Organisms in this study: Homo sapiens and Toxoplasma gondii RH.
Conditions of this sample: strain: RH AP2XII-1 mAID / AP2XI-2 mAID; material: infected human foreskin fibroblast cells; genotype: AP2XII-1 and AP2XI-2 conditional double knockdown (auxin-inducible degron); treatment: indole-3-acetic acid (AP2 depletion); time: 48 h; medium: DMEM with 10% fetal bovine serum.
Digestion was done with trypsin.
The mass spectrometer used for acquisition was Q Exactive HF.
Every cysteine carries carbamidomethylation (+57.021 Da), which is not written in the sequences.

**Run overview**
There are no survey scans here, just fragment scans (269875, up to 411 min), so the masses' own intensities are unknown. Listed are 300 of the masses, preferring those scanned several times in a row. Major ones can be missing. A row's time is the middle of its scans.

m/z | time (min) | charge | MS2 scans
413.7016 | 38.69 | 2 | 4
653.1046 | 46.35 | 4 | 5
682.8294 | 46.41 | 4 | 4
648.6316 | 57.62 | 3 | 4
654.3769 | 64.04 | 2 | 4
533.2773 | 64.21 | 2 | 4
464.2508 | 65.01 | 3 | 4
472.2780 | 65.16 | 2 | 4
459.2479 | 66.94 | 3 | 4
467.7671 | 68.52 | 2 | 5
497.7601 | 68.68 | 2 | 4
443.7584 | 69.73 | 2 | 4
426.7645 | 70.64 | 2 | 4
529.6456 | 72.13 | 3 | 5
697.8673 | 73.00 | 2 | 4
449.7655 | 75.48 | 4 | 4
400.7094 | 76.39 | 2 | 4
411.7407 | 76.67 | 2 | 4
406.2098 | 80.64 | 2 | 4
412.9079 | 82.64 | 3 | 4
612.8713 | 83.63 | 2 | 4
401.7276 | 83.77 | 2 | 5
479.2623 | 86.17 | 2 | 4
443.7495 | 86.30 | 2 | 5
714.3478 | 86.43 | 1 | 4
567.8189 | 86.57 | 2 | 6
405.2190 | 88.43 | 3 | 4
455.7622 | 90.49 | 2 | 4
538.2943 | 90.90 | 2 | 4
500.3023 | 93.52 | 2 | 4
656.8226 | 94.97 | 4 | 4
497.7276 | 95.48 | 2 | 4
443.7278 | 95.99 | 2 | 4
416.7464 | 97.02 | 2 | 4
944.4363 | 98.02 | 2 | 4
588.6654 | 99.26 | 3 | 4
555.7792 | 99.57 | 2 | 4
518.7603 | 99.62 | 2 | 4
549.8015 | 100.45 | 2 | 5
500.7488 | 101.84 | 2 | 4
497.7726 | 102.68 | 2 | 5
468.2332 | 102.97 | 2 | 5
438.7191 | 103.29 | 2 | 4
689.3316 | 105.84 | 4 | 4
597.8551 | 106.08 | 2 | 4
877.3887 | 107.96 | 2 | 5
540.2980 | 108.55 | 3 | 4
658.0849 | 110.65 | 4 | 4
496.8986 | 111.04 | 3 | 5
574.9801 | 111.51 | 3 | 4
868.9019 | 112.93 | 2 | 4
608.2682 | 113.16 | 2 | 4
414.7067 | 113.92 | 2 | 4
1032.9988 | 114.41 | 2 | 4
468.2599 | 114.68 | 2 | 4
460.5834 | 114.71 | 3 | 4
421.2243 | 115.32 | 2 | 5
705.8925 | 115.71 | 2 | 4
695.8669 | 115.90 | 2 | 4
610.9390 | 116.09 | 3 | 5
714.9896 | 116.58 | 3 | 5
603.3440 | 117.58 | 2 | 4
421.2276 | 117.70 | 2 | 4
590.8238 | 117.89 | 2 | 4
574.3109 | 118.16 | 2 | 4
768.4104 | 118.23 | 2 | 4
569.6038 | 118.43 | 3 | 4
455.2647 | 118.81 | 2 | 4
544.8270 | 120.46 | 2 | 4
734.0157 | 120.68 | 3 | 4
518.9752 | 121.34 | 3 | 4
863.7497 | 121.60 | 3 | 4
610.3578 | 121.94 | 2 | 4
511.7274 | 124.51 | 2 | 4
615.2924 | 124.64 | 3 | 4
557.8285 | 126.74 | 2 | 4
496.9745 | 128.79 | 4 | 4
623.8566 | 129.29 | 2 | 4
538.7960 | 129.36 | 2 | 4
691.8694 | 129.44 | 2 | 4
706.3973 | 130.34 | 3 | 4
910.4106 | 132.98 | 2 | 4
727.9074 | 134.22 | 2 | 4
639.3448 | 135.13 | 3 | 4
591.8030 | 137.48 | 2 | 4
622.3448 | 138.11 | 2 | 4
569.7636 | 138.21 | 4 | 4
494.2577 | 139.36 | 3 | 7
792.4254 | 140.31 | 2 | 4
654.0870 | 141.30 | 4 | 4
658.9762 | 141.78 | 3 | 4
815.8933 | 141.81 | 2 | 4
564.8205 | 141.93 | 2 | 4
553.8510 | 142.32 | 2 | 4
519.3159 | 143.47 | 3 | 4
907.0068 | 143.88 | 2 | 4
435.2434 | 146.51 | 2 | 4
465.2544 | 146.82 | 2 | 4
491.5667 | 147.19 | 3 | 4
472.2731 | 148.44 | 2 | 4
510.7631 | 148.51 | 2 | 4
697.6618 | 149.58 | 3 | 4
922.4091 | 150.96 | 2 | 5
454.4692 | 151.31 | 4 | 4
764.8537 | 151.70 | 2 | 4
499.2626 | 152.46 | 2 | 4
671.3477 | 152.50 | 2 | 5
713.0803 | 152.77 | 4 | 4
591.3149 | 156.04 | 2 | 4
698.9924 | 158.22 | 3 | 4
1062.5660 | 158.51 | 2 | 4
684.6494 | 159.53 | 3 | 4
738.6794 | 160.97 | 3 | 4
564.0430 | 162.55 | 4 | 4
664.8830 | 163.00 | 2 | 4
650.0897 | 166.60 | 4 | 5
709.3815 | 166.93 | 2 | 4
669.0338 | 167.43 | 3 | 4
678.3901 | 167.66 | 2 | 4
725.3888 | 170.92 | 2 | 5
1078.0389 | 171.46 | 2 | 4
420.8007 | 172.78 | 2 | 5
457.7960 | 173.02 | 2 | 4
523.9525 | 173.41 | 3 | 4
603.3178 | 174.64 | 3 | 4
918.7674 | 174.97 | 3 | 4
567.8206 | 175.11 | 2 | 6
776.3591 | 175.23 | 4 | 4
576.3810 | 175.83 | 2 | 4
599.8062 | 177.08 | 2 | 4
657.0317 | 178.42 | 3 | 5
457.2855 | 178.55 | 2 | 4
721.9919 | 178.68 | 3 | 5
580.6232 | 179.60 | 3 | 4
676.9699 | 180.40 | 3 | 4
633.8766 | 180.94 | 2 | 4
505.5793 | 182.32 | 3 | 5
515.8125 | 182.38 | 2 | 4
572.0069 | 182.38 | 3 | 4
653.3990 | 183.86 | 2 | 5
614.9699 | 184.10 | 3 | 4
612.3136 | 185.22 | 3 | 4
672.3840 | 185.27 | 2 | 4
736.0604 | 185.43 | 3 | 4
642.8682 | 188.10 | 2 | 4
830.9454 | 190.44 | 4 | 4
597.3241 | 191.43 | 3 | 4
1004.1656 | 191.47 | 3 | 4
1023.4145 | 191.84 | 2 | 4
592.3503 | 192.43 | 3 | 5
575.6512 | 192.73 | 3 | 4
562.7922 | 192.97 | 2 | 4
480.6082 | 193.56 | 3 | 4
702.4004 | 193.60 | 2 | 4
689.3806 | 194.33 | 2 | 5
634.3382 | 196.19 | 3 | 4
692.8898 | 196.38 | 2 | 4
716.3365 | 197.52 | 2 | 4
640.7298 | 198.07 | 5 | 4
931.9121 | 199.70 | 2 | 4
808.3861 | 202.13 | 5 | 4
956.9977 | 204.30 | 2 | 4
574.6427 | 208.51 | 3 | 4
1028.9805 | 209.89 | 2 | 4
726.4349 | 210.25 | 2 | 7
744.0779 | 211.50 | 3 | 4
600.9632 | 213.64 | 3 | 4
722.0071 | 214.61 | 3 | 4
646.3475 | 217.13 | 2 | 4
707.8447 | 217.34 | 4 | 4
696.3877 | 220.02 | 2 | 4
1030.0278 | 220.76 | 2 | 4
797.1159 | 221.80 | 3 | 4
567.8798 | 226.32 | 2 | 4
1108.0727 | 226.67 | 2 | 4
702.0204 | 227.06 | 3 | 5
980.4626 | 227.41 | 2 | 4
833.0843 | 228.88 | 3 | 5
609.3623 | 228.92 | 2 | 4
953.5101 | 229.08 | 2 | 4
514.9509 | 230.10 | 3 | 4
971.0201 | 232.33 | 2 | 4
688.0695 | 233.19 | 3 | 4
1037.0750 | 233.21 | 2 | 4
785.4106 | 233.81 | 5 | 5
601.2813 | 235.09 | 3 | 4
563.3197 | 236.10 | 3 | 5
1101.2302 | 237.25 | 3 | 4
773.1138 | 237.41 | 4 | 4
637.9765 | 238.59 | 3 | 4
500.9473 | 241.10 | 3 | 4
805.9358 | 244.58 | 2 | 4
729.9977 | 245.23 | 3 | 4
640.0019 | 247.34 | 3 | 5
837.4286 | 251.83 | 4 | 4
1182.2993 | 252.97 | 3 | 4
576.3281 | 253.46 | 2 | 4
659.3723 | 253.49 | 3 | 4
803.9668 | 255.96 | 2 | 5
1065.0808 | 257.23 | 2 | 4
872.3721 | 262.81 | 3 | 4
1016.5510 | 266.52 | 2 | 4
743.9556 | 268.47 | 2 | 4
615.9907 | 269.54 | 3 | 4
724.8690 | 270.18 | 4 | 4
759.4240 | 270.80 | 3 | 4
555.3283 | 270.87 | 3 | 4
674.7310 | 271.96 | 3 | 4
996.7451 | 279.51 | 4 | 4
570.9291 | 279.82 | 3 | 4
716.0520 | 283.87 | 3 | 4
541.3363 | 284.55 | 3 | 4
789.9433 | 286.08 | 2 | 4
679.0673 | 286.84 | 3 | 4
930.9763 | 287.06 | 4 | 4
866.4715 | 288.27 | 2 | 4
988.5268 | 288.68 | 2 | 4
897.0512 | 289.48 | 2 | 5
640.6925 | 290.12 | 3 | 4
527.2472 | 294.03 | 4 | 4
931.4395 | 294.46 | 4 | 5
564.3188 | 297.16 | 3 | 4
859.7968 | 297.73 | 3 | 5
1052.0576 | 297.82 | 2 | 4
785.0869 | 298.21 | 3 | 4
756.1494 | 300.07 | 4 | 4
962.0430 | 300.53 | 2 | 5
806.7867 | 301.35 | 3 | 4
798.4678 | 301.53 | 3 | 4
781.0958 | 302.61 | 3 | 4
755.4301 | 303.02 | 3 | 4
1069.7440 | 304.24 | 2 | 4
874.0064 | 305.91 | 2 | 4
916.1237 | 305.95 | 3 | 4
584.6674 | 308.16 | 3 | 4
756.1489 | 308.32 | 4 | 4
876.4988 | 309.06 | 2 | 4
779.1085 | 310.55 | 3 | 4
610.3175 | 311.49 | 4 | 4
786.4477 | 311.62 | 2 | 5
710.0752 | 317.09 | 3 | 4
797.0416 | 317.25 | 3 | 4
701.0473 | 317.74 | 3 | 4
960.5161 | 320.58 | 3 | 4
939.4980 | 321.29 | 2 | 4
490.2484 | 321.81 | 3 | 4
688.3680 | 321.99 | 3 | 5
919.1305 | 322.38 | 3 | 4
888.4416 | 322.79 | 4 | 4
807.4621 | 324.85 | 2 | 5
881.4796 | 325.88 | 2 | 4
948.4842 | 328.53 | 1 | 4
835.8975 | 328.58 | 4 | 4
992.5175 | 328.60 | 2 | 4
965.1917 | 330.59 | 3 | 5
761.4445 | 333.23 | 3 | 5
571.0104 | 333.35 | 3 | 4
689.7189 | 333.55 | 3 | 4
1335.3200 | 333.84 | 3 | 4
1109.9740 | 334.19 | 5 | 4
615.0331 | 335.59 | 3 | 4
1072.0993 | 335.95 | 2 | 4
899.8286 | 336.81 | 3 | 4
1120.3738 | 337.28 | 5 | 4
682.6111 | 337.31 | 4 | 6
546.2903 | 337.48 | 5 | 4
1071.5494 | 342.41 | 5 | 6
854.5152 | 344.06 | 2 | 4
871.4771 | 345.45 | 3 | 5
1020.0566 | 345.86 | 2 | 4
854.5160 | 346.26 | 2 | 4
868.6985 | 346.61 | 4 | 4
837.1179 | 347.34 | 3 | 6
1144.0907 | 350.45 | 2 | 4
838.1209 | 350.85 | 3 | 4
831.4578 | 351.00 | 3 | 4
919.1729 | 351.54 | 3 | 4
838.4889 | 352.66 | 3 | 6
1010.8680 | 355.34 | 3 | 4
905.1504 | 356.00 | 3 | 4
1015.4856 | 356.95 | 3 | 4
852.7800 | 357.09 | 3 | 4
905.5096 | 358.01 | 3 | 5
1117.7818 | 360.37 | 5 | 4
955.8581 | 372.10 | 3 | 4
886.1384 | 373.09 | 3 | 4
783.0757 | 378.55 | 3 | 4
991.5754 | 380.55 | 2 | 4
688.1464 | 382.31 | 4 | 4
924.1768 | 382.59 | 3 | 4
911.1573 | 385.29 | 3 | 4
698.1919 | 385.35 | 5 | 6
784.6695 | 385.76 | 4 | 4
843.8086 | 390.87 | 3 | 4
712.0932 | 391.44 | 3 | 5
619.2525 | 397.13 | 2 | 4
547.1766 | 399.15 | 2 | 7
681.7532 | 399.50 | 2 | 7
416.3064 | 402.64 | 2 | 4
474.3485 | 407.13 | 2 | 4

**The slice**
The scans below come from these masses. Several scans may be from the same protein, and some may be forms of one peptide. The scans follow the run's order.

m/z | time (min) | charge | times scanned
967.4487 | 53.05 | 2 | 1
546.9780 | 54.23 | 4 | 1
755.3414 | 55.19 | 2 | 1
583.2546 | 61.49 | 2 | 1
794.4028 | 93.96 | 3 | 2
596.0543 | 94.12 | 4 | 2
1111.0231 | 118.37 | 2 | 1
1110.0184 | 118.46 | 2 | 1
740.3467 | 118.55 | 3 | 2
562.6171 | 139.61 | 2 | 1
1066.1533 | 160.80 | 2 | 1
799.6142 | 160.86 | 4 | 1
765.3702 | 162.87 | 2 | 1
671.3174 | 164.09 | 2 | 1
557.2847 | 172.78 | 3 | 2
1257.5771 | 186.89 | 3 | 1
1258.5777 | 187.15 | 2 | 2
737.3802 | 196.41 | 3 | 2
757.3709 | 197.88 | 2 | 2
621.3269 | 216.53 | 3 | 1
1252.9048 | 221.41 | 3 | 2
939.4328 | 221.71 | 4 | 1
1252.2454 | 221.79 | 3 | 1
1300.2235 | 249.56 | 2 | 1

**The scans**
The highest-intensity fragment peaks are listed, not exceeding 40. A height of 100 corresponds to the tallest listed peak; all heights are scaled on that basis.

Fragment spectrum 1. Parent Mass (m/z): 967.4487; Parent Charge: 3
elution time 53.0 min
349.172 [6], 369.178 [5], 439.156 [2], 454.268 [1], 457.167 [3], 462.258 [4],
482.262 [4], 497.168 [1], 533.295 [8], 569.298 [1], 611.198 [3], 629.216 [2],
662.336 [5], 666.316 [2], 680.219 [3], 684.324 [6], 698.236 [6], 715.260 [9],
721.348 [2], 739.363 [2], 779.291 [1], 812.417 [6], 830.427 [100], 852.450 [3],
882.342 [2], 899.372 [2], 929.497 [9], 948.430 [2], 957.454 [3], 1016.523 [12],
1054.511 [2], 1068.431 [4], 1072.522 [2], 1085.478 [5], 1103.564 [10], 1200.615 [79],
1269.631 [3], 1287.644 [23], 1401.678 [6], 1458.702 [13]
Proposed peptide: unknown

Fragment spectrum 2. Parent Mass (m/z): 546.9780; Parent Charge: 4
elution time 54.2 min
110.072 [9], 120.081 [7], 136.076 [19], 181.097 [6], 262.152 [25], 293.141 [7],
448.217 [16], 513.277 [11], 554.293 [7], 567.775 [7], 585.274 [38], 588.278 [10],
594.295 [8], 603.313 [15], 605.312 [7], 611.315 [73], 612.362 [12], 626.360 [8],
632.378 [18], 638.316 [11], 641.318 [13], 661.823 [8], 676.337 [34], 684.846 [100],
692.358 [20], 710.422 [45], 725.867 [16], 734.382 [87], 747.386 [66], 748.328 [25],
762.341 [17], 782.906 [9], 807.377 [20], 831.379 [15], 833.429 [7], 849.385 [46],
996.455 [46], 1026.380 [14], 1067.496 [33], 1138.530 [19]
Proposed peptide: YCAEHPECAAFTYHADSR (90%)
Protein: PAN domain-containing protein (TGVEG_232400, A0A125YYV2, Toxoplasma gondii)
Fragment annotation: {"262.15": "y2+", "448.22": "y4+", "585.27": "y5+", "293.14": "y5++", "748.33": "y6+", "849.39": "y7+", "996.46": "y8+", "1067.50": "y9+", "1138.53": "y10+", "831.38": "y7-H2O+", "110.07": "imm. H", "120.08": "imm. F", "136.08": "imm. Y"}

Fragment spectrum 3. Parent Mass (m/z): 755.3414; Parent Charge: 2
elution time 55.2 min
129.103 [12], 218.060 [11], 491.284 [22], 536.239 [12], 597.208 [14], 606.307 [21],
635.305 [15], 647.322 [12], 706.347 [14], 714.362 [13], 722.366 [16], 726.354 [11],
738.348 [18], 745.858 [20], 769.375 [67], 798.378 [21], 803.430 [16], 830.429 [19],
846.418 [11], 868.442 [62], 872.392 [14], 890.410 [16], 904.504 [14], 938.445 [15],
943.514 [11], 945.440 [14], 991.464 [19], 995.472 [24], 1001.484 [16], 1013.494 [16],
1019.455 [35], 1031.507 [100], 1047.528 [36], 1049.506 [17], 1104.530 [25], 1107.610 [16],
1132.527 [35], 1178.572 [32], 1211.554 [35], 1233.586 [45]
Proposed peptide: GCNFYVYDKESK (99%)
Protein: PAN domain-containing protein (TGVEG_232400, A0A125YYV2, Toxoplasma gondii)
Fragment annotation: {"491.28": "y4+", "606.31": "y5+", "769.38": "y6+", "868.44": "y7+", "1031.51": "y8+", "1178.57": "y9+", "218.06": "b2+", "129.10": "y1-H2O+", "1013.49": "y8-H2O+", "536.24": "internal YDKE"}

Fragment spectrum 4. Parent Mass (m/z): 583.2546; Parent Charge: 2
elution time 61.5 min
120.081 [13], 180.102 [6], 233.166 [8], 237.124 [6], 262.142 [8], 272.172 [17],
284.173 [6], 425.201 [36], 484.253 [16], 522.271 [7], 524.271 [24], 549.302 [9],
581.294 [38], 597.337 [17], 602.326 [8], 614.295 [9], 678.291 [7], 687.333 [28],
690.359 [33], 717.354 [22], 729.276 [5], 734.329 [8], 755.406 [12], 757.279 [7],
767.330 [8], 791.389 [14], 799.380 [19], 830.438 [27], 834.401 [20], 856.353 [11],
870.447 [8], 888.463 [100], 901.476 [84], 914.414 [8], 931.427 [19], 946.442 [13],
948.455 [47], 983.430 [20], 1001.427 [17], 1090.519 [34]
Relative to scan 3, the neutral mass is about 344.17 Da lighter. Shifted by that mass: that scan's y6+ to 425.20 (y3+ here), y7+ to 524.27 (y4+ here), y8+ to 687.33 (y5+ here), y9+ to 834.40 (y6+ here).
Proposed peptide: GCNFYVYDK (99%)
Protein: PAN domain-containing protein (TGVEG_232400, A0A125YYV2, Toxoplasma gondii)
Fragment annotation: {"262.14": "y2+", "425.20": "y3+", "524.27": "y4+", "687.33": "y5+", "834.40": "y6+", "948.46": "y7+", "931.43": "y7-NH3+", "120.08": "imm. F"}

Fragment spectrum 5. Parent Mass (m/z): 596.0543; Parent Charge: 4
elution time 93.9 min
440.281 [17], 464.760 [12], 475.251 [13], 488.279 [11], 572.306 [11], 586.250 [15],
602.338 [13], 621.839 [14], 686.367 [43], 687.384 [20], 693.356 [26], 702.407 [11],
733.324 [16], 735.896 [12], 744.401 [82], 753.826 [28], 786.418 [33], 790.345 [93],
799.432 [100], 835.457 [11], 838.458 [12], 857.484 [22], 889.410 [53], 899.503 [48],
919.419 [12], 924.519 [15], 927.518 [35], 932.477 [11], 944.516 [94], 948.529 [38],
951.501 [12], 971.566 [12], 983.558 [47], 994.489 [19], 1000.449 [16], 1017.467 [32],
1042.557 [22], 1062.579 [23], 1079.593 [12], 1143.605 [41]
Proposed peptide: DGIQSAIRPQQGLQVGFHNCR (90%)
Protein: PAN domain-containing protein (TGVEG_232400, A0A125YYV2, Toxoplasma gondii)
Fragment annotation: {"586.25": "y4+", "733.32": "y5+", "790.35": "y6+", "889.41": "y7+", "1017.47": "y8+", "1000.45": "y8-NH3+", "932.48": "y16-NH3++"}
Further peaks fit a co-eluting peptide: VFSLGPSNTLR (2+, m/z 595.83): y6+ 687.38, y7+ 744.40, y8+ 857.48, y9+ 944.52

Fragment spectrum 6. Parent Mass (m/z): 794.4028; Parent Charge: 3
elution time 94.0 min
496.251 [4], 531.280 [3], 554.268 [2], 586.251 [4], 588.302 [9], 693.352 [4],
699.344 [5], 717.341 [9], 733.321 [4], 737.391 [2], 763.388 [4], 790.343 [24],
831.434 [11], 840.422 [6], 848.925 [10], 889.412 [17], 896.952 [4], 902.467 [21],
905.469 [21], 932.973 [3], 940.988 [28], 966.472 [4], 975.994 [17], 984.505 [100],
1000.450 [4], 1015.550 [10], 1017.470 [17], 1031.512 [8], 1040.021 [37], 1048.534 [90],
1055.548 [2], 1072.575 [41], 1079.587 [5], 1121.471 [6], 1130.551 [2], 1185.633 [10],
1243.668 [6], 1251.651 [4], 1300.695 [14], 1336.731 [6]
The same neutral mass as scan 5, at another charge and at about the same time. Shared peaks include scan 5's y4+, y5+, y6+, y7+ and y8+.
Proposed peptide: DGIQSAIRPQQGLQVGFHNCR (99%)
Protein: PAN domain-containing protein (TGVEG_232400, A0A125YYV2, Toxoplasma gondii)
Fragment annotation: {"586.25": "y4+", "733.32": "y5+", "790.34": "y6+", "889.41": "y7+", "1017.47": "y8+", "1130.55": "y9+", "848.93": "y14++", "905.47": "y15++", "940.99": "y16++", "984.51": "y17++", "1048.53": "y18++", "1251.65": "b12+", "1000.45": "y8-NH3+", "896.95": "y15-NH3++", "975.99": "y17-NH3++", "1040.02": "y18-NH3++"}

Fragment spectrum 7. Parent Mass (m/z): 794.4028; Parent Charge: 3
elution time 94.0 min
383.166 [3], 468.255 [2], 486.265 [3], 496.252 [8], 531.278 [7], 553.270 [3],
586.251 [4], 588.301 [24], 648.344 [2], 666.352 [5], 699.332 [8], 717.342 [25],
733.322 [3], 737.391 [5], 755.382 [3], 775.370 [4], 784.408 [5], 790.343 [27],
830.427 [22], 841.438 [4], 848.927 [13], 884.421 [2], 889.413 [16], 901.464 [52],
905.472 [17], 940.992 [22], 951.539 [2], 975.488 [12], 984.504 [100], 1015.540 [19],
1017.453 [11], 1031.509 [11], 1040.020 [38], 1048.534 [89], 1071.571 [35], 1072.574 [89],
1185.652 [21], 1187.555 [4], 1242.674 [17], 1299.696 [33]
Same precursor as scan 6 and at about the same time. Recurring here: that scan's y5+, y6+, y7+, y14++, y15++, y16++, y17++ and y18++.
Proposed peptide: DGIQSAIRPQQGLQVGFHNCR (99%)
Protein: PAN domain-containing protein (TGVEG_232400, A0A125YYV2, Toxoplasma gondii)
Fragment annotation: {"586.25": "y4+", "733.32": "y5+", "790.34": "y6+", "889.41": "y7+", "848.93": "y14++", "905.47": "y15++", "940.99": "y16++", "984.50": "y17++", "1048.53": "y18++", "975.49": "y17-H2O++", "1040.02": "y18-NH3++"}

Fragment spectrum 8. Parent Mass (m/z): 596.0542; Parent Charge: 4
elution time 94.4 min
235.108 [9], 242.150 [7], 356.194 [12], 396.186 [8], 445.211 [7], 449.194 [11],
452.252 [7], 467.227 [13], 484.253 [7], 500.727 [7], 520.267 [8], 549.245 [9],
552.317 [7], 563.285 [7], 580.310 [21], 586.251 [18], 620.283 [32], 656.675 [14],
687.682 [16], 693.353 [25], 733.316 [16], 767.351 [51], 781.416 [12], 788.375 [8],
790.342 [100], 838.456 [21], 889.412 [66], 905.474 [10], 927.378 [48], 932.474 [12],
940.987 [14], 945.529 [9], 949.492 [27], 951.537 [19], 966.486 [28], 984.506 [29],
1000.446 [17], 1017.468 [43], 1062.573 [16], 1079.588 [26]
Same precursor as scan 5. The peaks in common include scan 5's y4+, y5+, y6+, y7+ and y8+.
Proposed peptide: DGIQSAIRPQQGLQVGFHNCR (90%)
Protein: PAN domain-containing protein (TGVEG_232400, A0A125YYV2, Toxoplasma gondii)
Fragment annotation: {"449.19": "y3+", "586.25": "y4+", "733.32": "y5+", "790.34": "y6+", "889.41": "y7+", "445.21": "y7++", "1017.47": "y8+", "905.47": "y15++", "940.99": "y16++", "984.51": "y17++", "656.68": "y17+++", "1000.45": "y8-NH3+", "500.73": "y8-NH3++", "932.47": "y16-NH3++", "396.19": "b4-H2O+", "242.15": "internal IQ"}

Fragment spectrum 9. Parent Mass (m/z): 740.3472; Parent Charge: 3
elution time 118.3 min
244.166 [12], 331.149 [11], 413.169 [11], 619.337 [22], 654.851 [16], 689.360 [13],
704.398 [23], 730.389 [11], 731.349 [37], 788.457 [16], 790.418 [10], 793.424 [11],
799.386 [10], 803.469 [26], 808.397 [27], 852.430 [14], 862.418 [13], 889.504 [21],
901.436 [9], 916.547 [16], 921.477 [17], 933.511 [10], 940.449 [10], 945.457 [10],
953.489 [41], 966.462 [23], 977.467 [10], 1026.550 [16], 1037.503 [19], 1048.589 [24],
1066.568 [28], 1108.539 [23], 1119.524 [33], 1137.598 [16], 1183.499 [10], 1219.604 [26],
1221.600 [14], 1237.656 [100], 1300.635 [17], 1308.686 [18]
Proposed peptide: NTDSWCFAPNHTLQGETLK (90%)
Protein: PAN domain-containing protein (TGVEG_232400, A0A125YYV2, Toxoplasma gondii)
Fragment annotation: {"788.46": "y7+", "889.50": "y8+", "1026.55": "y9+", "1237.66": "y11+", "619.34": "y11++", "1308.69": "y12+", "654.85": "y12++", "808.40": "y14++", "901.44": "y15++", "799.39": "y14-H2O++"}

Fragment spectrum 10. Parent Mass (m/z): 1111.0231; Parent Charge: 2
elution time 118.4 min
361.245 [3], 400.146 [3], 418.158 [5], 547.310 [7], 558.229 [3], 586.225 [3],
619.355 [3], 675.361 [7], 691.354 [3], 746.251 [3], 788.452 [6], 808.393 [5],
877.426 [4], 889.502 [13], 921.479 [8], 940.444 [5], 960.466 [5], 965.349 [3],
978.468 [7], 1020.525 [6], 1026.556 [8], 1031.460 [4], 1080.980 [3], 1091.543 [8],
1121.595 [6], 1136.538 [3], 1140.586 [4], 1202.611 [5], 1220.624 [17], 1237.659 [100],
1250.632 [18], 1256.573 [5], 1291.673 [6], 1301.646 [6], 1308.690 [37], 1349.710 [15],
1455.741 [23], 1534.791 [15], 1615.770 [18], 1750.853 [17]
Proposed peptide: NTDSWCFAPNHTLQGETLK via the M+2 peak (99%)
Protein: PAN domain-containing protein (TGVEG_232400, A0A125YYV2, Toxoplasma gondii)
Fragment annotation: {"361.25": "y3+", "547.31": "y5+", "675.36": "y6+", "788.45": "y7+", "889.50": "y8+", "1026.56": "y9+", "1140.59": "y10+", "1237.66": "y11+", "1308.69": "y12+", "1455.74": "y13+", "1615.77": "y14+", "808.39": "y14++", "418.16": "b4+", "1220.62": "y11-NH3+", "1291.67": "y12-NH3+", "400.15": "b4-H2O+", "586.23": "b5-H2O+", "746.25": "b6-H2O+", "965.35": "b8-NH3+", "691.35": "internal PNHTLQ"}

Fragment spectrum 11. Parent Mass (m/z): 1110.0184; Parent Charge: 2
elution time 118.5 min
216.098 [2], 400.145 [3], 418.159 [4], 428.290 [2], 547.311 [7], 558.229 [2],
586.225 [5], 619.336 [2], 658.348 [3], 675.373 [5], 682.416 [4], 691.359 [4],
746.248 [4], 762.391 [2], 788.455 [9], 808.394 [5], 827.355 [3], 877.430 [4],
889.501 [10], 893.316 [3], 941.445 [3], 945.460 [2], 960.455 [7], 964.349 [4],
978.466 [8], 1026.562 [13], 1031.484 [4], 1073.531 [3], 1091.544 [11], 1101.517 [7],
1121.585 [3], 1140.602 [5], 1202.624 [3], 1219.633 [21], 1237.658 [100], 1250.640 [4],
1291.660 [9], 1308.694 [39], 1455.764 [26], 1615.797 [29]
The same neutral mass as scan 9, in a different charge state and at about the same time. Shared peaks include scan 9's y7+, y8+, y9+, y11+, y11++, y12+ and y14++.
Proposed peptide: NTDSWCFAPNHTLQGETLK (99%)
Protein: PAN domain-containing protein (TGVEG_232400, A0A125YYV2, Toxoplasma gondii)
Fragment annotation: {"547.31": "y5+", "675.37": "y6+", "788.46": "y7+", "889.50": "y8+", "1026.56": "y9+", "1140.60": "y10+", "1237.66": "y11+", "619.34": "y11++", "1308.69": "y12+", "1455.76": "y13+", "1615.80": "y14+", "808.39": "y14++", "216.10": "b2+", "418.16": "b4+", "658.35": "y6-NH3+", "1291.66": "y12-NH3+", "400.15": "b4-H2O+", "586.23": "b5-H2O+", "691.36": "internal PNHTLQ"}

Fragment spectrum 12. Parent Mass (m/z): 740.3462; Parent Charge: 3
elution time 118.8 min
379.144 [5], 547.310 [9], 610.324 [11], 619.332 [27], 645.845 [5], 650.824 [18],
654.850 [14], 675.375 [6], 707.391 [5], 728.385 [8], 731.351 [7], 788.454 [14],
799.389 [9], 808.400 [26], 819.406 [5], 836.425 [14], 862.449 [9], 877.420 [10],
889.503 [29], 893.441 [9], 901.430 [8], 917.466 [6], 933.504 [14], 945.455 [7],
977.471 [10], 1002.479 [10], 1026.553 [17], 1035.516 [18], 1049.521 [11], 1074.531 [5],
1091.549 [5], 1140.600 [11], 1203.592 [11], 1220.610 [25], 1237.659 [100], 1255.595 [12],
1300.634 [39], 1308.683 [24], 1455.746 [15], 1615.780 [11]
The same precursor as scan 9. Recurring here: that scan's y8+, y9+, y11+, y11++, y12+, y12++, y14++ and y15++.
Proposed peptide: NTDSWCFAPNHTLQGETLK (99%)
Protein: PAN domain-containing protein (TGVEG_232400, A0A125YYV2, Toxoplasma gondii)
Fragment annotation: {"547.31": "y5+", "675.38": "y6+", "788.45": "y7+", "889.50": "y8+", "1026.55": "y9+", "1140.60": "y10+", "1237.66": "y11+", "619.33": "y11++", "1308.68": "y12+", "654.85": "y12++", "1455.75": "y13+", "728.39": "y13++", "1615.78": "y14+", "808.40": "y14++", "901.43": "y15++", "1002.48": "y17++", "1220.61": "y11-NH3+", "610.32": "y11-H2O++", "645.85": "y12-H2O++", "799.39": "y14-H2O++", "379.14": "internal CFA"}

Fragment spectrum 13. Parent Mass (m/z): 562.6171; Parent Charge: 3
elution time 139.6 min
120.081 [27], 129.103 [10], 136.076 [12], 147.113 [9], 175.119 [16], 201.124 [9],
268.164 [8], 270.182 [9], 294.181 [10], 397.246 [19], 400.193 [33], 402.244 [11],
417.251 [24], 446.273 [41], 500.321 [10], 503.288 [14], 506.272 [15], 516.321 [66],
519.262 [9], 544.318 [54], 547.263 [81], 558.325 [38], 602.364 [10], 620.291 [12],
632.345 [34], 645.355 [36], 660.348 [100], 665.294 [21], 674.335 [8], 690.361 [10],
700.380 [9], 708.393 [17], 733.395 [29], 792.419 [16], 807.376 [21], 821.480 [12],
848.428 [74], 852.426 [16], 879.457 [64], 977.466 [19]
Proposed peptide: RAGDFLM(ox)SFSPNSIK (99%)
Protein: PAN domain-containing protein (TGVEG_232400, A0A125YYV2, Toxoplasma gondii)
Fragment annotation: {"147.11": "y1+", "558.33": "y5+", "645.36": "y6+", "792.42": "y7+", "879.46": "y8+", "400.19": "b4+", "547.26": "b5+", "660.35": "b6+", "807.38": "b7+", "129.10": "y1-H2O+", "201.12": "internal SI", "120.08": "imm. F"}

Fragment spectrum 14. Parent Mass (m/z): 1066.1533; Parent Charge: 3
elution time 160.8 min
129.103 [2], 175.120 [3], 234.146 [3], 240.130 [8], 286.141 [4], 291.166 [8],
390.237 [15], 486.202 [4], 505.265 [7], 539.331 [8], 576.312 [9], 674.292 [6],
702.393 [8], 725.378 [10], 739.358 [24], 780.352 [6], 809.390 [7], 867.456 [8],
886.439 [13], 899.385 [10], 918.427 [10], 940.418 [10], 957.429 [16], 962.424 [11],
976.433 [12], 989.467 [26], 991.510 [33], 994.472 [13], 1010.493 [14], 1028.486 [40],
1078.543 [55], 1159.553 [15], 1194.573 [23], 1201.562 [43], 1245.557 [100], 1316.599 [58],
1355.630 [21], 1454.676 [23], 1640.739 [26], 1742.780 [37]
Proposed peptide: TTTASGPLHCSEICLNHAGCAAFSFDVGSK via the M+1 peak (85%); or TTTASGPLHCSEICLN(deam)HAGCAAFSFDVGSK (5%)
A deamidated peptide is hard to tell from a heavier isotope of the unmodified one.
Protein: PAN domain-containing protein (TGVEG_232400, A0A125YYV2, Toxoplasma gondii)
Fragment annotation (top candidate): {"234.15": "y2+", "291.17": "y3+", "390.24": "y4+", "505.27": "y5+", "739.36": "y7+", "886.44": "y8+", "1028.49": "y10+", "1245.56": "y12+", "1316.60": "y13+", "1355.63": "b13+", "1742.78": "b16+", "940.42": "b17++", "129.10": "y1-H2O+", "1010.49": "y10-H2O+", "286.14": "b3-H2O+"}

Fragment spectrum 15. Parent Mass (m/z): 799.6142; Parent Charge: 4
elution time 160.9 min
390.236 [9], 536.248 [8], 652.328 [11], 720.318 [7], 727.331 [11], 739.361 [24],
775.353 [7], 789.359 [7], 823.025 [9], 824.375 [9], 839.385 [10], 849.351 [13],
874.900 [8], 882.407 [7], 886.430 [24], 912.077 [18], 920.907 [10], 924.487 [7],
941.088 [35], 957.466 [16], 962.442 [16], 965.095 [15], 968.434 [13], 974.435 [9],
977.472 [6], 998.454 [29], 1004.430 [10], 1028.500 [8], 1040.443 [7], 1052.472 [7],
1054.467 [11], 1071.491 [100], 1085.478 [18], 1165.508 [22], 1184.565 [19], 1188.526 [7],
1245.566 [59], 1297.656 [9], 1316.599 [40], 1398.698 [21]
Proposed peptide: TTTASGPLHCSEICLNHAGCAAFSFDVGSK (99%)
Protein: PAN domain-containing protein (TGVEG_232400, A0A125YYV2, Toxoplasma gondii)
Fragment annotation: {"390.24": "y4+", "652.33": "y6+", "739.36": "y7+", "886.43": "y8+", "957.47": "y9+", "1028.50": "y10+", "1188.53": "y11+", "1245.57": "y12+", "1316.60": "y13+", "727.33": "y14++", "920.91": "y17++", "1085.48": "y20++", "1165.51": "y21++", "823.03": "y22+++", "912.08": "y25+++", "941.09": "y26+++", "998.45": "y28+++", "775.35": "y15-H2O++", "968.43": "y18-H2O++"}

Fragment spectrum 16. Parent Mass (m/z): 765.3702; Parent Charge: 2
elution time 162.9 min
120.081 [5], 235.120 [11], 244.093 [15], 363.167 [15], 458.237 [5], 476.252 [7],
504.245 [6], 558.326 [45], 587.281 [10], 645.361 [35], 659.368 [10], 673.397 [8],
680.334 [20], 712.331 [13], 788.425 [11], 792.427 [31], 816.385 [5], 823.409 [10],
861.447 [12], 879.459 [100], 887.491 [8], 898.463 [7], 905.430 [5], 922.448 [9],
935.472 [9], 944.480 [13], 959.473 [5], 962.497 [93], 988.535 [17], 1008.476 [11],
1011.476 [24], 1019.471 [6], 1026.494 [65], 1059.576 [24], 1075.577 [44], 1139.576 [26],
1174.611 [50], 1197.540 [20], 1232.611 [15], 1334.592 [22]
Relative to scan 13, this peptide measures about 156.10 Da lighter. Recurring here: that scan's y5+, y6+, y7+ and y8+. Moved by the same mass: scan 13's b4+ to 244.09 (b3+ here), b6+ to 504.25 (b5+ here).
Proposed peptide: AGDFLM(ox)SFSPNSIK (99%)
Protein: PAN domain-containing protein (TGVEG_232400, A0A125YYV2, Toxoplasma gondii)
Fragment annotation: {"558.33": "y5+", "645.36": "y6+", "792.43": "y7+", "879.46": "y8+", "1026.49": "y9+", "1139.58": "y10+", "244.09": "b3+", "504.25": "b5+", "861.45": "y8-H2O+", "962.50": "y9-CH4SO+", "1008.48": "y9-H2O+", "1075.58": "y10-CH4SO+", "587.28": "b6-CH4SO+", "476.25": "a5+", "120.08": "imm. F"}

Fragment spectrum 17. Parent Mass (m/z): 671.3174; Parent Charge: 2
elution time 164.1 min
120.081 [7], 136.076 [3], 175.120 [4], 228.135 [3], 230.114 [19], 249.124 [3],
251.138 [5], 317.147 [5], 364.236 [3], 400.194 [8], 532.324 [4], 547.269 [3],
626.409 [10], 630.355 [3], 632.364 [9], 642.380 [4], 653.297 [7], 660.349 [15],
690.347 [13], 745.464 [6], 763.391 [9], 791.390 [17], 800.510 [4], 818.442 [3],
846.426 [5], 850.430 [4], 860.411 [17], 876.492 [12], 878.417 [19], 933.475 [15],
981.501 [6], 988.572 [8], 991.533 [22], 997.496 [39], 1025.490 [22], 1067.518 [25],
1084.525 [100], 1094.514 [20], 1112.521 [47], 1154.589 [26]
Compared with scan 13, the neutral mass is about 344.21 Da lighter. Shared peaks include that scan's b4+, b5+ and b6+.
Proposed peptide: RAGDFLMSFSPN (99%)
Protein: PAN domain-containing protein (TGVEG_232400, A0A125YYV2, Toxoplasma gondii)
Fragment annotation: {"230.11": "y2+", "317.15": "y3+", "400.19": "b4+", "547.27": "b5+", "660.35": "b6+", "791.39": "b7+", "878.42": "b8+", "1025.49": "b9+", "1112.52": "b10+", "860.41": "b8-H2O+", "1094.51": "b10-H2O+", "763.39": "a7+", "850.43": "a8+", "997.50": "a9+", "1084.53": "a10+", "120.08": "imm. F"}

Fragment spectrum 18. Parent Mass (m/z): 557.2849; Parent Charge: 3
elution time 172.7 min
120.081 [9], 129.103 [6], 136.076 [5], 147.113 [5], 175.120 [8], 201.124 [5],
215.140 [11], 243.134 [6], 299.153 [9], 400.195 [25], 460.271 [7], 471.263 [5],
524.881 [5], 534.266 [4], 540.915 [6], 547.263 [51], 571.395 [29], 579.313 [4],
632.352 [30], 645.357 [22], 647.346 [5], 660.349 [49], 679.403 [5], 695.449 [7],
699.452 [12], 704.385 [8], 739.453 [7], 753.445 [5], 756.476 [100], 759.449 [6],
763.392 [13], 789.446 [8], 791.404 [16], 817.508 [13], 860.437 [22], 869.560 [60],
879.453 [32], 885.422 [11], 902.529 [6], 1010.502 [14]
Relative to scan 13, the neutral mass is about 16.00 Da lighter. The peaks in common include that scan's b4+, b5+, b6+, y1+, y6+ and y8+.
Proposed peptide: RAGDFLMSFSPNSIK (90%)
Protein: PAN domain-containing protein (TGVEG_232400, A0A125YYV2, Toxoplasma gondii)
Fragment annotation: {"147.11": "y1+", "645.36": "y6+", "879.45": "y8+", "1010.50": "y9+", "400.20": "b4+", "547.26": "b5+", "660.35": "b6+", "129.10": "y1-H2O+", "632.35": "a6+", "120.08": "imm. F"}

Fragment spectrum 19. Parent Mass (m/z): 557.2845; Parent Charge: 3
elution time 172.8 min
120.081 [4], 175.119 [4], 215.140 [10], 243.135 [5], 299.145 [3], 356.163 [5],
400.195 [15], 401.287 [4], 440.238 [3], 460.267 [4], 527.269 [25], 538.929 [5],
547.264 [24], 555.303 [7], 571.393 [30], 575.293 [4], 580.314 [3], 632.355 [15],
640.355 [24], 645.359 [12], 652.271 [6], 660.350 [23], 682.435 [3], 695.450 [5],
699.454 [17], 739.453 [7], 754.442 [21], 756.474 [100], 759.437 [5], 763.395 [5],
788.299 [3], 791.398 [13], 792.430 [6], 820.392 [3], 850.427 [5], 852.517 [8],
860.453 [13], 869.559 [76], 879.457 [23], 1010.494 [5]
Same precursor as scan 18 and at about the same time. Recurring here: that scan's b4+, b5+, b6+, y6+, y8+ and y9+.
Proposed peptide: RAGDFLMSFSPNSIK (90%)
Protein: PAN domain-containing protein (TGVEG_232400, A0A125YYV2, Toxoplasma gondii)
Fragment annotation: {"645.36": "y6+", "792.43": "y7+", "879.46": "y8+", "440.24": "y8++", "1010.49": "y9+", "400.20": "b4+", "547.26": "b5+", "660.35": "b6+", "791.40": "b7+", "632.36": "a6+", "763.40": "a7+", "120.08": "imm. F"}

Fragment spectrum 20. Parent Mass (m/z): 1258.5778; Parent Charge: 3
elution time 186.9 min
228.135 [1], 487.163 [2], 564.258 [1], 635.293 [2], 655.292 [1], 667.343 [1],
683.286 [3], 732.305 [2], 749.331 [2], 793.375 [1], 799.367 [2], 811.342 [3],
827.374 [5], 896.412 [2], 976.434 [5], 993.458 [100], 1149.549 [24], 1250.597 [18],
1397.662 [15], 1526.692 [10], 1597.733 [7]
Proposed peptide: LNIPNDCPVQQEQTNFQM(ox)AEFTGVPFNATCQR via the M+3 peak (75%); or LNIPNDCPVQQEQTN(deam)FQM(ox)AEFTGVPFNATCQR via the M+2 peak (5%)
A deamidated peptide is hard to tell from a heavier isotope of the unmodified one.
Protein: PAN domain-containing protein (TGVEG_232400, A0A125YYV2, Toxoplasma gondii), if the peptide is right
Fragment annotation (top candidate): {"564.26": "y4+", "635.29": "y5+", "749.33": "y6+", "896.41": "y7+", "993.46": "y8+", "1149.55": "y10+", "1250.60": "y11+", "1397.66": "y12+", "1526.69": "y13+", "1597.73": "y14+", "799.37": "y14++", "228.14": "b2+", "667.34": "b6+", "827.37": "b7+", "732.31": "y6-NH3+", "976.43": "y8-NH3+", "487.16": "internal PNDC", "683.29": "internal PNDCPV"}

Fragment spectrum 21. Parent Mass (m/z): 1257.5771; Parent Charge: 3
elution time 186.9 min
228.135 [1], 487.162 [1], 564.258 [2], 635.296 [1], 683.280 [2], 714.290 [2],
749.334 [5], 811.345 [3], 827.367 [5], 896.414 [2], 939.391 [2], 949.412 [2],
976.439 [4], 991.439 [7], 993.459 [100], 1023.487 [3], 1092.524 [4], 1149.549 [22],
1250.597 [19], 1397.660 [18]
Proposed peptide: LNIPNDCPVQQEQTNFQM(ox)AEFTGVPFNATCQR (90%)
Protein: PAN domain-containing protein (TGVEG_232400, A0A125YYV2, Toxoplasma gondii)
Fragment annotation: {"564.26": "y4+", "635.30": "y5+", "749.33": "y6+", "896.41": "y7+", "993.46": "y8+", "1092.52": "y9+", "1149.55": "y10+", "1250.60": "y11+", "1397.66": "y12+", "228.14": "b2+", "827.37": "b7+", "1023.49": "b9+", "976.44": "y8-NH3+", "487.16": "internal PNDC", "683.28": "internal PNDCPV"}

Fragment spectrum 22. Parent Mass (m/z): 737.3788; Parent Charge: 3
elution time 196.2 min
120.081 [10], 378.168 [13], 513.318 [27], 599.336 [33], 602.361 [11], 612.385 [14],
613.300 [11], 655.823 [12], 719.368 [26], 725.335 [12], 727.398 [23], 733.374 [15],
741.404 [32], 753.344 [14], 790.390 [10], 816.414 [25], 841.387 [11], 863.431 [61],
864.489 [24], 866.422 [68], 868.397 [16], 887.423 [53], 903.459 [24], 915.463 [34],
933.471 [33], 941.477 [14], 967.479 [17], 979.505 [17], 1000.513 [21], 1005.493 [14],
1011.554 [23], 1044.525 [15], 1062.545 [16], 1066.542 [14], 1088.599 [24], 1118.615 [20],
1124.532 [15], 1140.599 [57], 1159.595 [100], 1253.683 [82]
Proposed peptide: VTGAGWDNGVLEFYVTRPTK (90%)
Protein: MIC2-associated protein M2AP (BN1205_030950, B9QN70, Toxoplasma gondii)
Fragment annotation: {"602.36": "y5+", "864.49": "y7+", "1011.55": "y8+", "1140.60": "y9+", "1253.68": "y10+", "941.48": "y16++", "1005.49": "y18++", "933.47": "b17++", "120.08": "imm. F"}

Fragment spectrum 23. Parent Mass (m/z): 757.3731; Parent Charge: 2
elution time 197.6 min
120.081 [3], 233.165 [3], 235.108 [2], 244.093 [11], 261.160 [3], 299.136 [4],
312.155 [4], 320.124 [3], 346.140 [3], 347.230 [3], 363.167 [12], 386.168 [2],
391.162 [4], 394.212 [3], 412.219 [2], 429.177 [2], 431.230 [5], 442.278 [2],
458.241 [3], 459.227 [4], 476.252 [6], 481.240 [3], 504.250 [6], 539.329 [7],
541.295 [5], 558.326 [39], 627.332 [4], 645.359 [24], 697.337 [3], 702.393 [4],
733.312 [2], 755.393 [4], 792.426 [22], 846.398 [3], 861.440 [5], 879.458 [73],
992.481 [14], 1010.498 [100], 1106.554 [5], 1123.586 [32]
Relative to scan 16, the neutral mass is about 15.99 Da lighter. Shared peaks include scan 16's b3+, b5+, y5+, y6+, y7+ and y8+. Shifted by that mass: that scan's y9+ to 1010.50, y10+ to 1123.59.
Proposed peptide: AGDFLMSFSPNSIK (99%)
Protein: PAN domain-containing protein (TGVEG_232400, A0A125YYV2, Toxoplasma gondii)
Fragment annotation: {"347.23": "y3+", "558.33": "y5+", "645.36": "y6+", "792.43": "y7+", "879.46": "y8+", "1010.50": "y9+", "1123.59": "y10+", "244.09": "b3+", "391.16": "b4+", "504.25": "b5+", "541.30": "y5-NH3+", "861.44": "y8-H2O+", "431.23": "y8-H2O++", "992.48": "y9-H2O+", "1106.55": "y10-NH3+", "363.17": "a4+", "476.25": "a5+", "233.17": "internal FL-CO", "235.11": "internal SF", "261.16": "internal FL", "299.14": "internal SPN", "320.12": "internal GDF", "386.17": "internal SPNS", "412.22": "internal PNSI", "120.08": "imm. F"}

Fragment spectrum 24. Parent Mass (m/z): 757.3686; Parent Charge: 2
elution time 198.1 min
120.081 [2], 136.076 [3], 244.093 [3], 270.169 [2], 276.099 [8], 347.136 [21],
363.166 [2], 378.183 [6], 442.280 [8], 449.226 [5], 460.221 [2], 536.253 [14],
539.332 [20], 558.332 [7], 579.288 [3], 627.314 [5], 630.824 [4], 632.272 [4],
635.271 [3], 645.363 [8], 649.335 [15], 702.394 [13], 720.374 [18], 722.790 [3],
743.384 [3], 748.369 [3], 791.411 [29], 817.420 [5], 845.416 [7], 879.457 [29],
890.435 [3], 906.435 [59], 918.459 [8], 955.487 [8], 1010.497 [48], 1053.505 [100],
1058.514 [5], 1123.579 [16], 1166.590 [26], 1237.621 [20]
The same precursor as scan 23. Shared peaks include that scan's b3+, y5+, y6+, y8+, y9+ and y10+.
Proposed peptide: AGDFLMSFSPNSIK (90%)
Protein: PAN domain-containing protein (TGVEG_232400, A0A125YYV2, Toxoplasma gondii)
Fragment annotation: {"558.33": "y5+", "645.36": "y6+", "879.46": "y8+", "1010.50": "y9+", "1123.58": "y10+", "244.09": "b3+", "627.31": "y11-NH3++", "748.37": "p-H2O++", "120.08": "imm. F"}

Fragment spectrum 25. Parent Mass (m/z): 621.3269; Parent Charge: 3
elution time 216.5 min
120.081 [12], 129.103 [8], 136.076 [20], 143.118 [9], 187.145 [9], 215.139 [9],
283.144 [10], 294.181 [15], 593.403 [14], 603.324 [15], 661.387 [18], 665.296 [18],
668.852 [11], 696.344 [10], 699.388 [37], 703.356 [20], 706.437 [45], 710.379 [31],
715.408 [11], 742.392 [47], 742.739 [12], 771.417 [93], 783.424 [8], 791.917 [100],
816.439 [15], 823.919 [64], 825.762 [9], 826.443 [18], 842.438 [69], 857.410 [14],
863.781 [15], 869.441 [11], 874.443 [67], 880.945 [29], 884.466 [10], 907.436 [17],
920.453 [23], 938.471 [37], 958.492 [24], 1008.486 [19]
Proposed peptide: unidentified

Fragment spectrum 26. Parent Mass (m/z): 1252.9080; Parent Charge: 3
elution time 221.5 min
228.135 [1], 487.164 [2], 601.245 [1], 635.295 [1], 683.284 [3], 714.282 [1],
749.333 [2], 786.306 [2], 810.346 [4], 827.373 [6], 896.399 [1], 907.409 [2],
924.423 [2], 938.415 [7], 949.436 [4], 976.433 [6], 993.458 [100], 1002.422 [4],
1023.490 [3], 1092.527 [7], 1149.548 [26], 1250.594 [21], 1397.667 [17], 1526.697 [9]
Proposed peptide: LNIPNDCPVQQEQTNFQMAEFTGVPFNATCQR via the M+2 peak (35%); or LNIPNDCPVQQEQTN(deam)FQMAEFTGVPFNATCQR via the M+1 peak (25%); or LNIPNDCPVQQEQTNFQ(deam)MAEFTGVPFNATCQR via the M+1 peak (5%); or LNIPNDCPVQQEQ(deam)TNFQMAEFTGVPFNATCQR via the M+1 peak (5%)
A deamidated peptide is hard to tell from a heavier isotope of the unmodified one.
Protein: PAN domain-containing protein (TGVEG_232400, A0A125YYV2, Toxoplasma gondii), if the peptide is right
Fragment annotation (top candidate): {"635.30": "y5+", "749.33": "y6+", "896.40": "y7+", "993.46": "y8+", "1092.53": "y9+", "1149.55": "y10+", "1250.59": "y11+", "1397.67": "y12+", "1526.70": "y13+", "228.14": "b2+", "827.37": "b7+", "924.42": "b8+", "1023.49": "b9+", "976.43": "y8-NH3+", "810.35": "b7-NH3+", "907.41": "b8-NH3+", "487.16": "internal PNDC", "683.28": "internal PNDCPV"}

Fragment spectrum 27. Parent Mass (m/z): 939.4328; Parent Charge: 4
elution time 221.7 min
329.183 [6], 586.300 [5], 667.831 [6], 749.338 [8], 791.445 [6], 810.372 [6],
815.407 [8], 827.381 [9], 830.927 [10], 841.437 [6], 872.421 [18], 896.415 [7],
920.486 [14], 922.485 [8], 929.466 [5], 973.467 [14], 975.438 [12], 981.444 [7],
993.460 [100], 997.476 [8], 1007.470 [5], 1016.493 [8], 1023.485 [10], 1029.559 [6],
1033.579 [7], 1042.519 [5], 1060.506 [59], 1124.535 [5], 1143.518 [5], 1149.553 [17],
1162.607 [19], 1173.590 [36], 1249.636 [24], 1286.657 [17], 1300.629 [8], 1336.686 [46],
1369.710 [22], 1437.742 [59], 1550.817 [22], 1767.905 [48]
Relative to scan 21, this peptide measures about 16.01 Da lighter. The peaks in common include scan 21's b7+, b9+, y6+, y7+, y8+ and y10+.
Proposed peptide: LNIPNDCPVQQEQTNFQMAEFTGVPFNATCQR (60%)
Protein: PAN domain-containing protein (TGVEG_232400, A0A125YYV2, Toxoplasma gondii), if the peptide is right
Fragment annotation: {"749.34": "y6+", "896.42": "y7+", "993.46": "y8+", "1149.55": "y10+", "827.38": "b7+", "1023.49": "b9+", "975.44": "y8-H2O+"}
Further peaks fit a co-eluting peptide: TVQLTSSELESTLETLK (2+, m/z 940.00): b3+ 329.18, y9+ 1033.58, y12+ 1336.69, y13+ 1437.74, y14+ 1550.82

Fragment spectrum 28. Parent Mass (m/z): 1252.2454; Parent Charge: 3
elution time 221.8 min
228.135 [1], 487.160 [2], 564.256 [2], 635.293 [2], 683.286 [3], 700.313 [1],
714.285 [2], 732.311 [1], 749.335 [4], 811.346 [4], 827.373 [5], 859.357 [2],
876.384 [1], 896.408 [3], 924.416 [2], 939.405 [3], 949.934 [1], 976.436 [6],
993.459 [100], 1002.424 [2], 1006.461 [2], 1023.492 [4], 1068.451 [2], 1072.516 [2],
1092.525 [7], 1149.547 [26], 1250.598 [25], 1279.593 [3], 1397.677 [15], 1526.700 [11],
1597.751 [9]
Compared with scan 21, the neutral mass is about 16.00 Da lighter. The peaks in common include that scan's y5+, y6+, y7+, y8+, y9+, y10+, y11+ and y12+.
Proposed peptide: LNIPNDCPVQQEQTNFQMAEFTGVPFNATCQR (99%)
Protein: PAN domain-containing protein (TGVEG_232400, A0A125YYV2, Toxoplasma gondii)
Fragment annotation: {"564.26": "y4+", "635.29": "y5+", "749.34": "y6+", "896.41": "y7+", "993.46": "y8+", "1092.53": "y9+", "1149.55": "y10+", "1250.60": "y11+", "1397.68": "y12+", "1526.70": "y13+", "1597.75": "y14+", "228.14": "b2+", "827.37": "b7+", "924.42": "b8+", "1023.49": "b9+", "732.31": "y6-NH3+", "976.44": "y8-NH3+", "1006.46": "b9-NH3+", "487.16": "internal PNDC", "683.29": "internal PNDCPV"}

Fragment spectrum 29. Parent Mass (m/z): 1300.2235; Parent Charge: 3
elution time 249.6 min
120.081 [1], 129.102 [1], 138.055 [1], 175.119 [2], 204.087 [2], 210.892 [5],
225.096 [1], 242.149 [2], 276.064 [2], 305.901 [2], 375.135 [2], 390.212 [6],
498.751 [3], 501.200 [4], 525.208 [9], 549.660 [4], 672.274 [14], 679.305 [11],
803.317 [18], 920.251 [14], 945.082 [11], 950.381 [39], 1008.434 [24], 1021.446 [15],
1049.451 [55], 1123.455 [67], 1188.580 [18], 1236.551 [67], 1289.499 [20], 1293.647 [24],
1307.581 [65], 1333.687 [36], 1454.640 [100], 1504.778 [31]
Proposed peptide: SHNDAFMFVCSSNDGSALQCDVFALDNTNSSDGWK via the M+2 peak (85%)
Protein: MIC2-associated protein M2AP (BN1205_030950, B9QN70, Toxoplasma gondii)
Fragment annotation: {"390.21": "y3+", "679.31": "y6+", "1008.43": "y9+", "1123.46": "y10+", "1236.55": "y11+", "1307.58": "y12+", "1454.64": "y13+", "225.10": "b2+", "525.21": "b5+", "672.27": "b6+", "803.32": "b7+", "950.38": "b8+", "1049.45": "b9+", "129.10": "y1-H2O+", "242.15": "internal LQ", "276.06": "internal CD", "375.14": "internal CDV", "120.08": "imm. F"}

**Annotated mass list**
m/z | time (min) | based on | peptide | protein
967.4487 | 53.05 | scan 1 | unassigned | -
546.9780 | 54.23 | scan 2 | YCAEHPECAAFTYHADSR | PAN domain-containing protein (A0A125YYV2)
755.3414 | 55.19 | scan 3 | GCNFYVYDKESK | PAN domain-containing protein (A0A125YYV2)
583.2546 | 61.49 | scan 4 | GCNFYVYDK | PAN domain-containing protein (A0A125YYV2)
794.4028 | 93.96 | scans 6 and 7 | DGIQSAIRPQQGLQVGFHNCR | PAN domain-containing protein (A0A125YYV2)
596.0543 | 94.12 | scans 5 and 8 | DGIQSAIRPQQGLQVGFHNCR | PAN domain-containing protein (A0A125YYV2)
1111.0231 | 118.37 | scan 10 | NTDSWCFAPNHTLQGETLK via the M+2 peak | PAN domain-containing protein (A0A125YYV2)
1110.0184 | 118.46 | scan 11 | NTDSWCFAPNHTLQGETLK | PAN domain-containing protein (A0A125YYV2)
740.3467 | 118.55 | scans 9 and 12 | NTDSWCFAPNHTLQGETLK | PAN domain-containing protein (A0A125YYV2)
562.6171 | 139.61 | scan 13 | RAGDFLM(ox)SFSPNSIK | PAN domain-containing protein (A0A125YYV2)
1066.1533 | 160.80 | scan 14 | TTTASGPLHCSEICLNHAGCAAFSFDVGSK via the M+1 peak | PAN domain-containing protein (A0A125YYV2)
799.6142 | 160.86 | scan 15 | TTTASGPLHCSEICLNHAGCAAFSFDVGSK | PAN domain-containing protein (A0A125YYV2)
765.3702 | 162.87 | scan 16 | AGDFLM(ox)SFSPNSIK | PAN domain-containing protein (A0A125YYV2)
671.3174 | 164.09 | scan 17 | RAGDFLMSFSPN | PAN domain-containing protein (A0A125YYV2)
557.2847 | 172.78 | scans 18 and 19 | RAGDFLMSFSPNSIK | PAN domain-containing protein (A0A125YYV2)
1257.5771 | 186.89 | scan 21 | LNIPNDCPVQQEQTNFQM(ox)AEFTGVPFNATCQR | PAN domain-containing protein (A0A125YYV2)
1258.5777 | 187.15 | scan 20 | LNIPNDCPVQQEQTNFQM(ox)AEFTGVPFNATCQR via the M+3 peak (uncertain) | PAN domain-containing protein (A0A125YYV2), if the peptide is right
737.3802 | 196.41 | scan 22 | VTGAGWDNGVLEFYVTRPTK | MIC2-associated protein M2AP (B9QN70)
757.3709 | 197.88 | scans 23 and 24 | AGDFLMSFSPNSIK | PAN domain-containing protein (A0A125YYV2)
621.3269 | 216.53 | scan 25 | unassigned | -
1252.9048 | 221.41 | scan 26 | LNIPNDCPVQQEQTNFQMAEFTGVPFNATCQR via the M+2 peak (only a guess) | PAN domain-containing protein (A0A125YYV2), if the peptide is right
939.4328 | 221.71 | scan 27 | LNIPNDCPVQQEQTNFQMAEFTGVPFNATCQR (uncertain) | PAN domain-containing protein (A0A125YYV2), if the peptide is right
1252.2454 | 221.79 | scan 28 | LNIPNDCPVQQEQTNFQMAEFTGVPFNATCQR | PAN domain-containing protein (A0A125YYV2)
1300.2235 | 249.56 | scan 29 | SHNDAFMFVCSSNDGSALQCDVFALDNTNSSDGWK via the M+2 peak | MIC2-associated protein M2AP (B9QN70)

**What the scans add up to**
- Scans 2, 3, 4, 5, 6, 7, 8, 9, 10, 11, 12, 13, 14, 15, 16, 17, 18, 19, 21, 23, 24 and 28: 10 peptides of PAN domain-containing protein (TGVEG_232400, A0A125YYV2, Toxoplasma gondii). These scans cover residues 114-163, 222-233, 242-311 and 350-364 of its 413 residues. Scans 20, 26 and 27 may belong here too.
- Scans 22 and 29: 2 peptides of MIC2-associated protein M2AP (BN1205_030950, B9QN70, Toxoplasma gondii). These scans cover residues 73-92 and 147-181 of its 330 residues.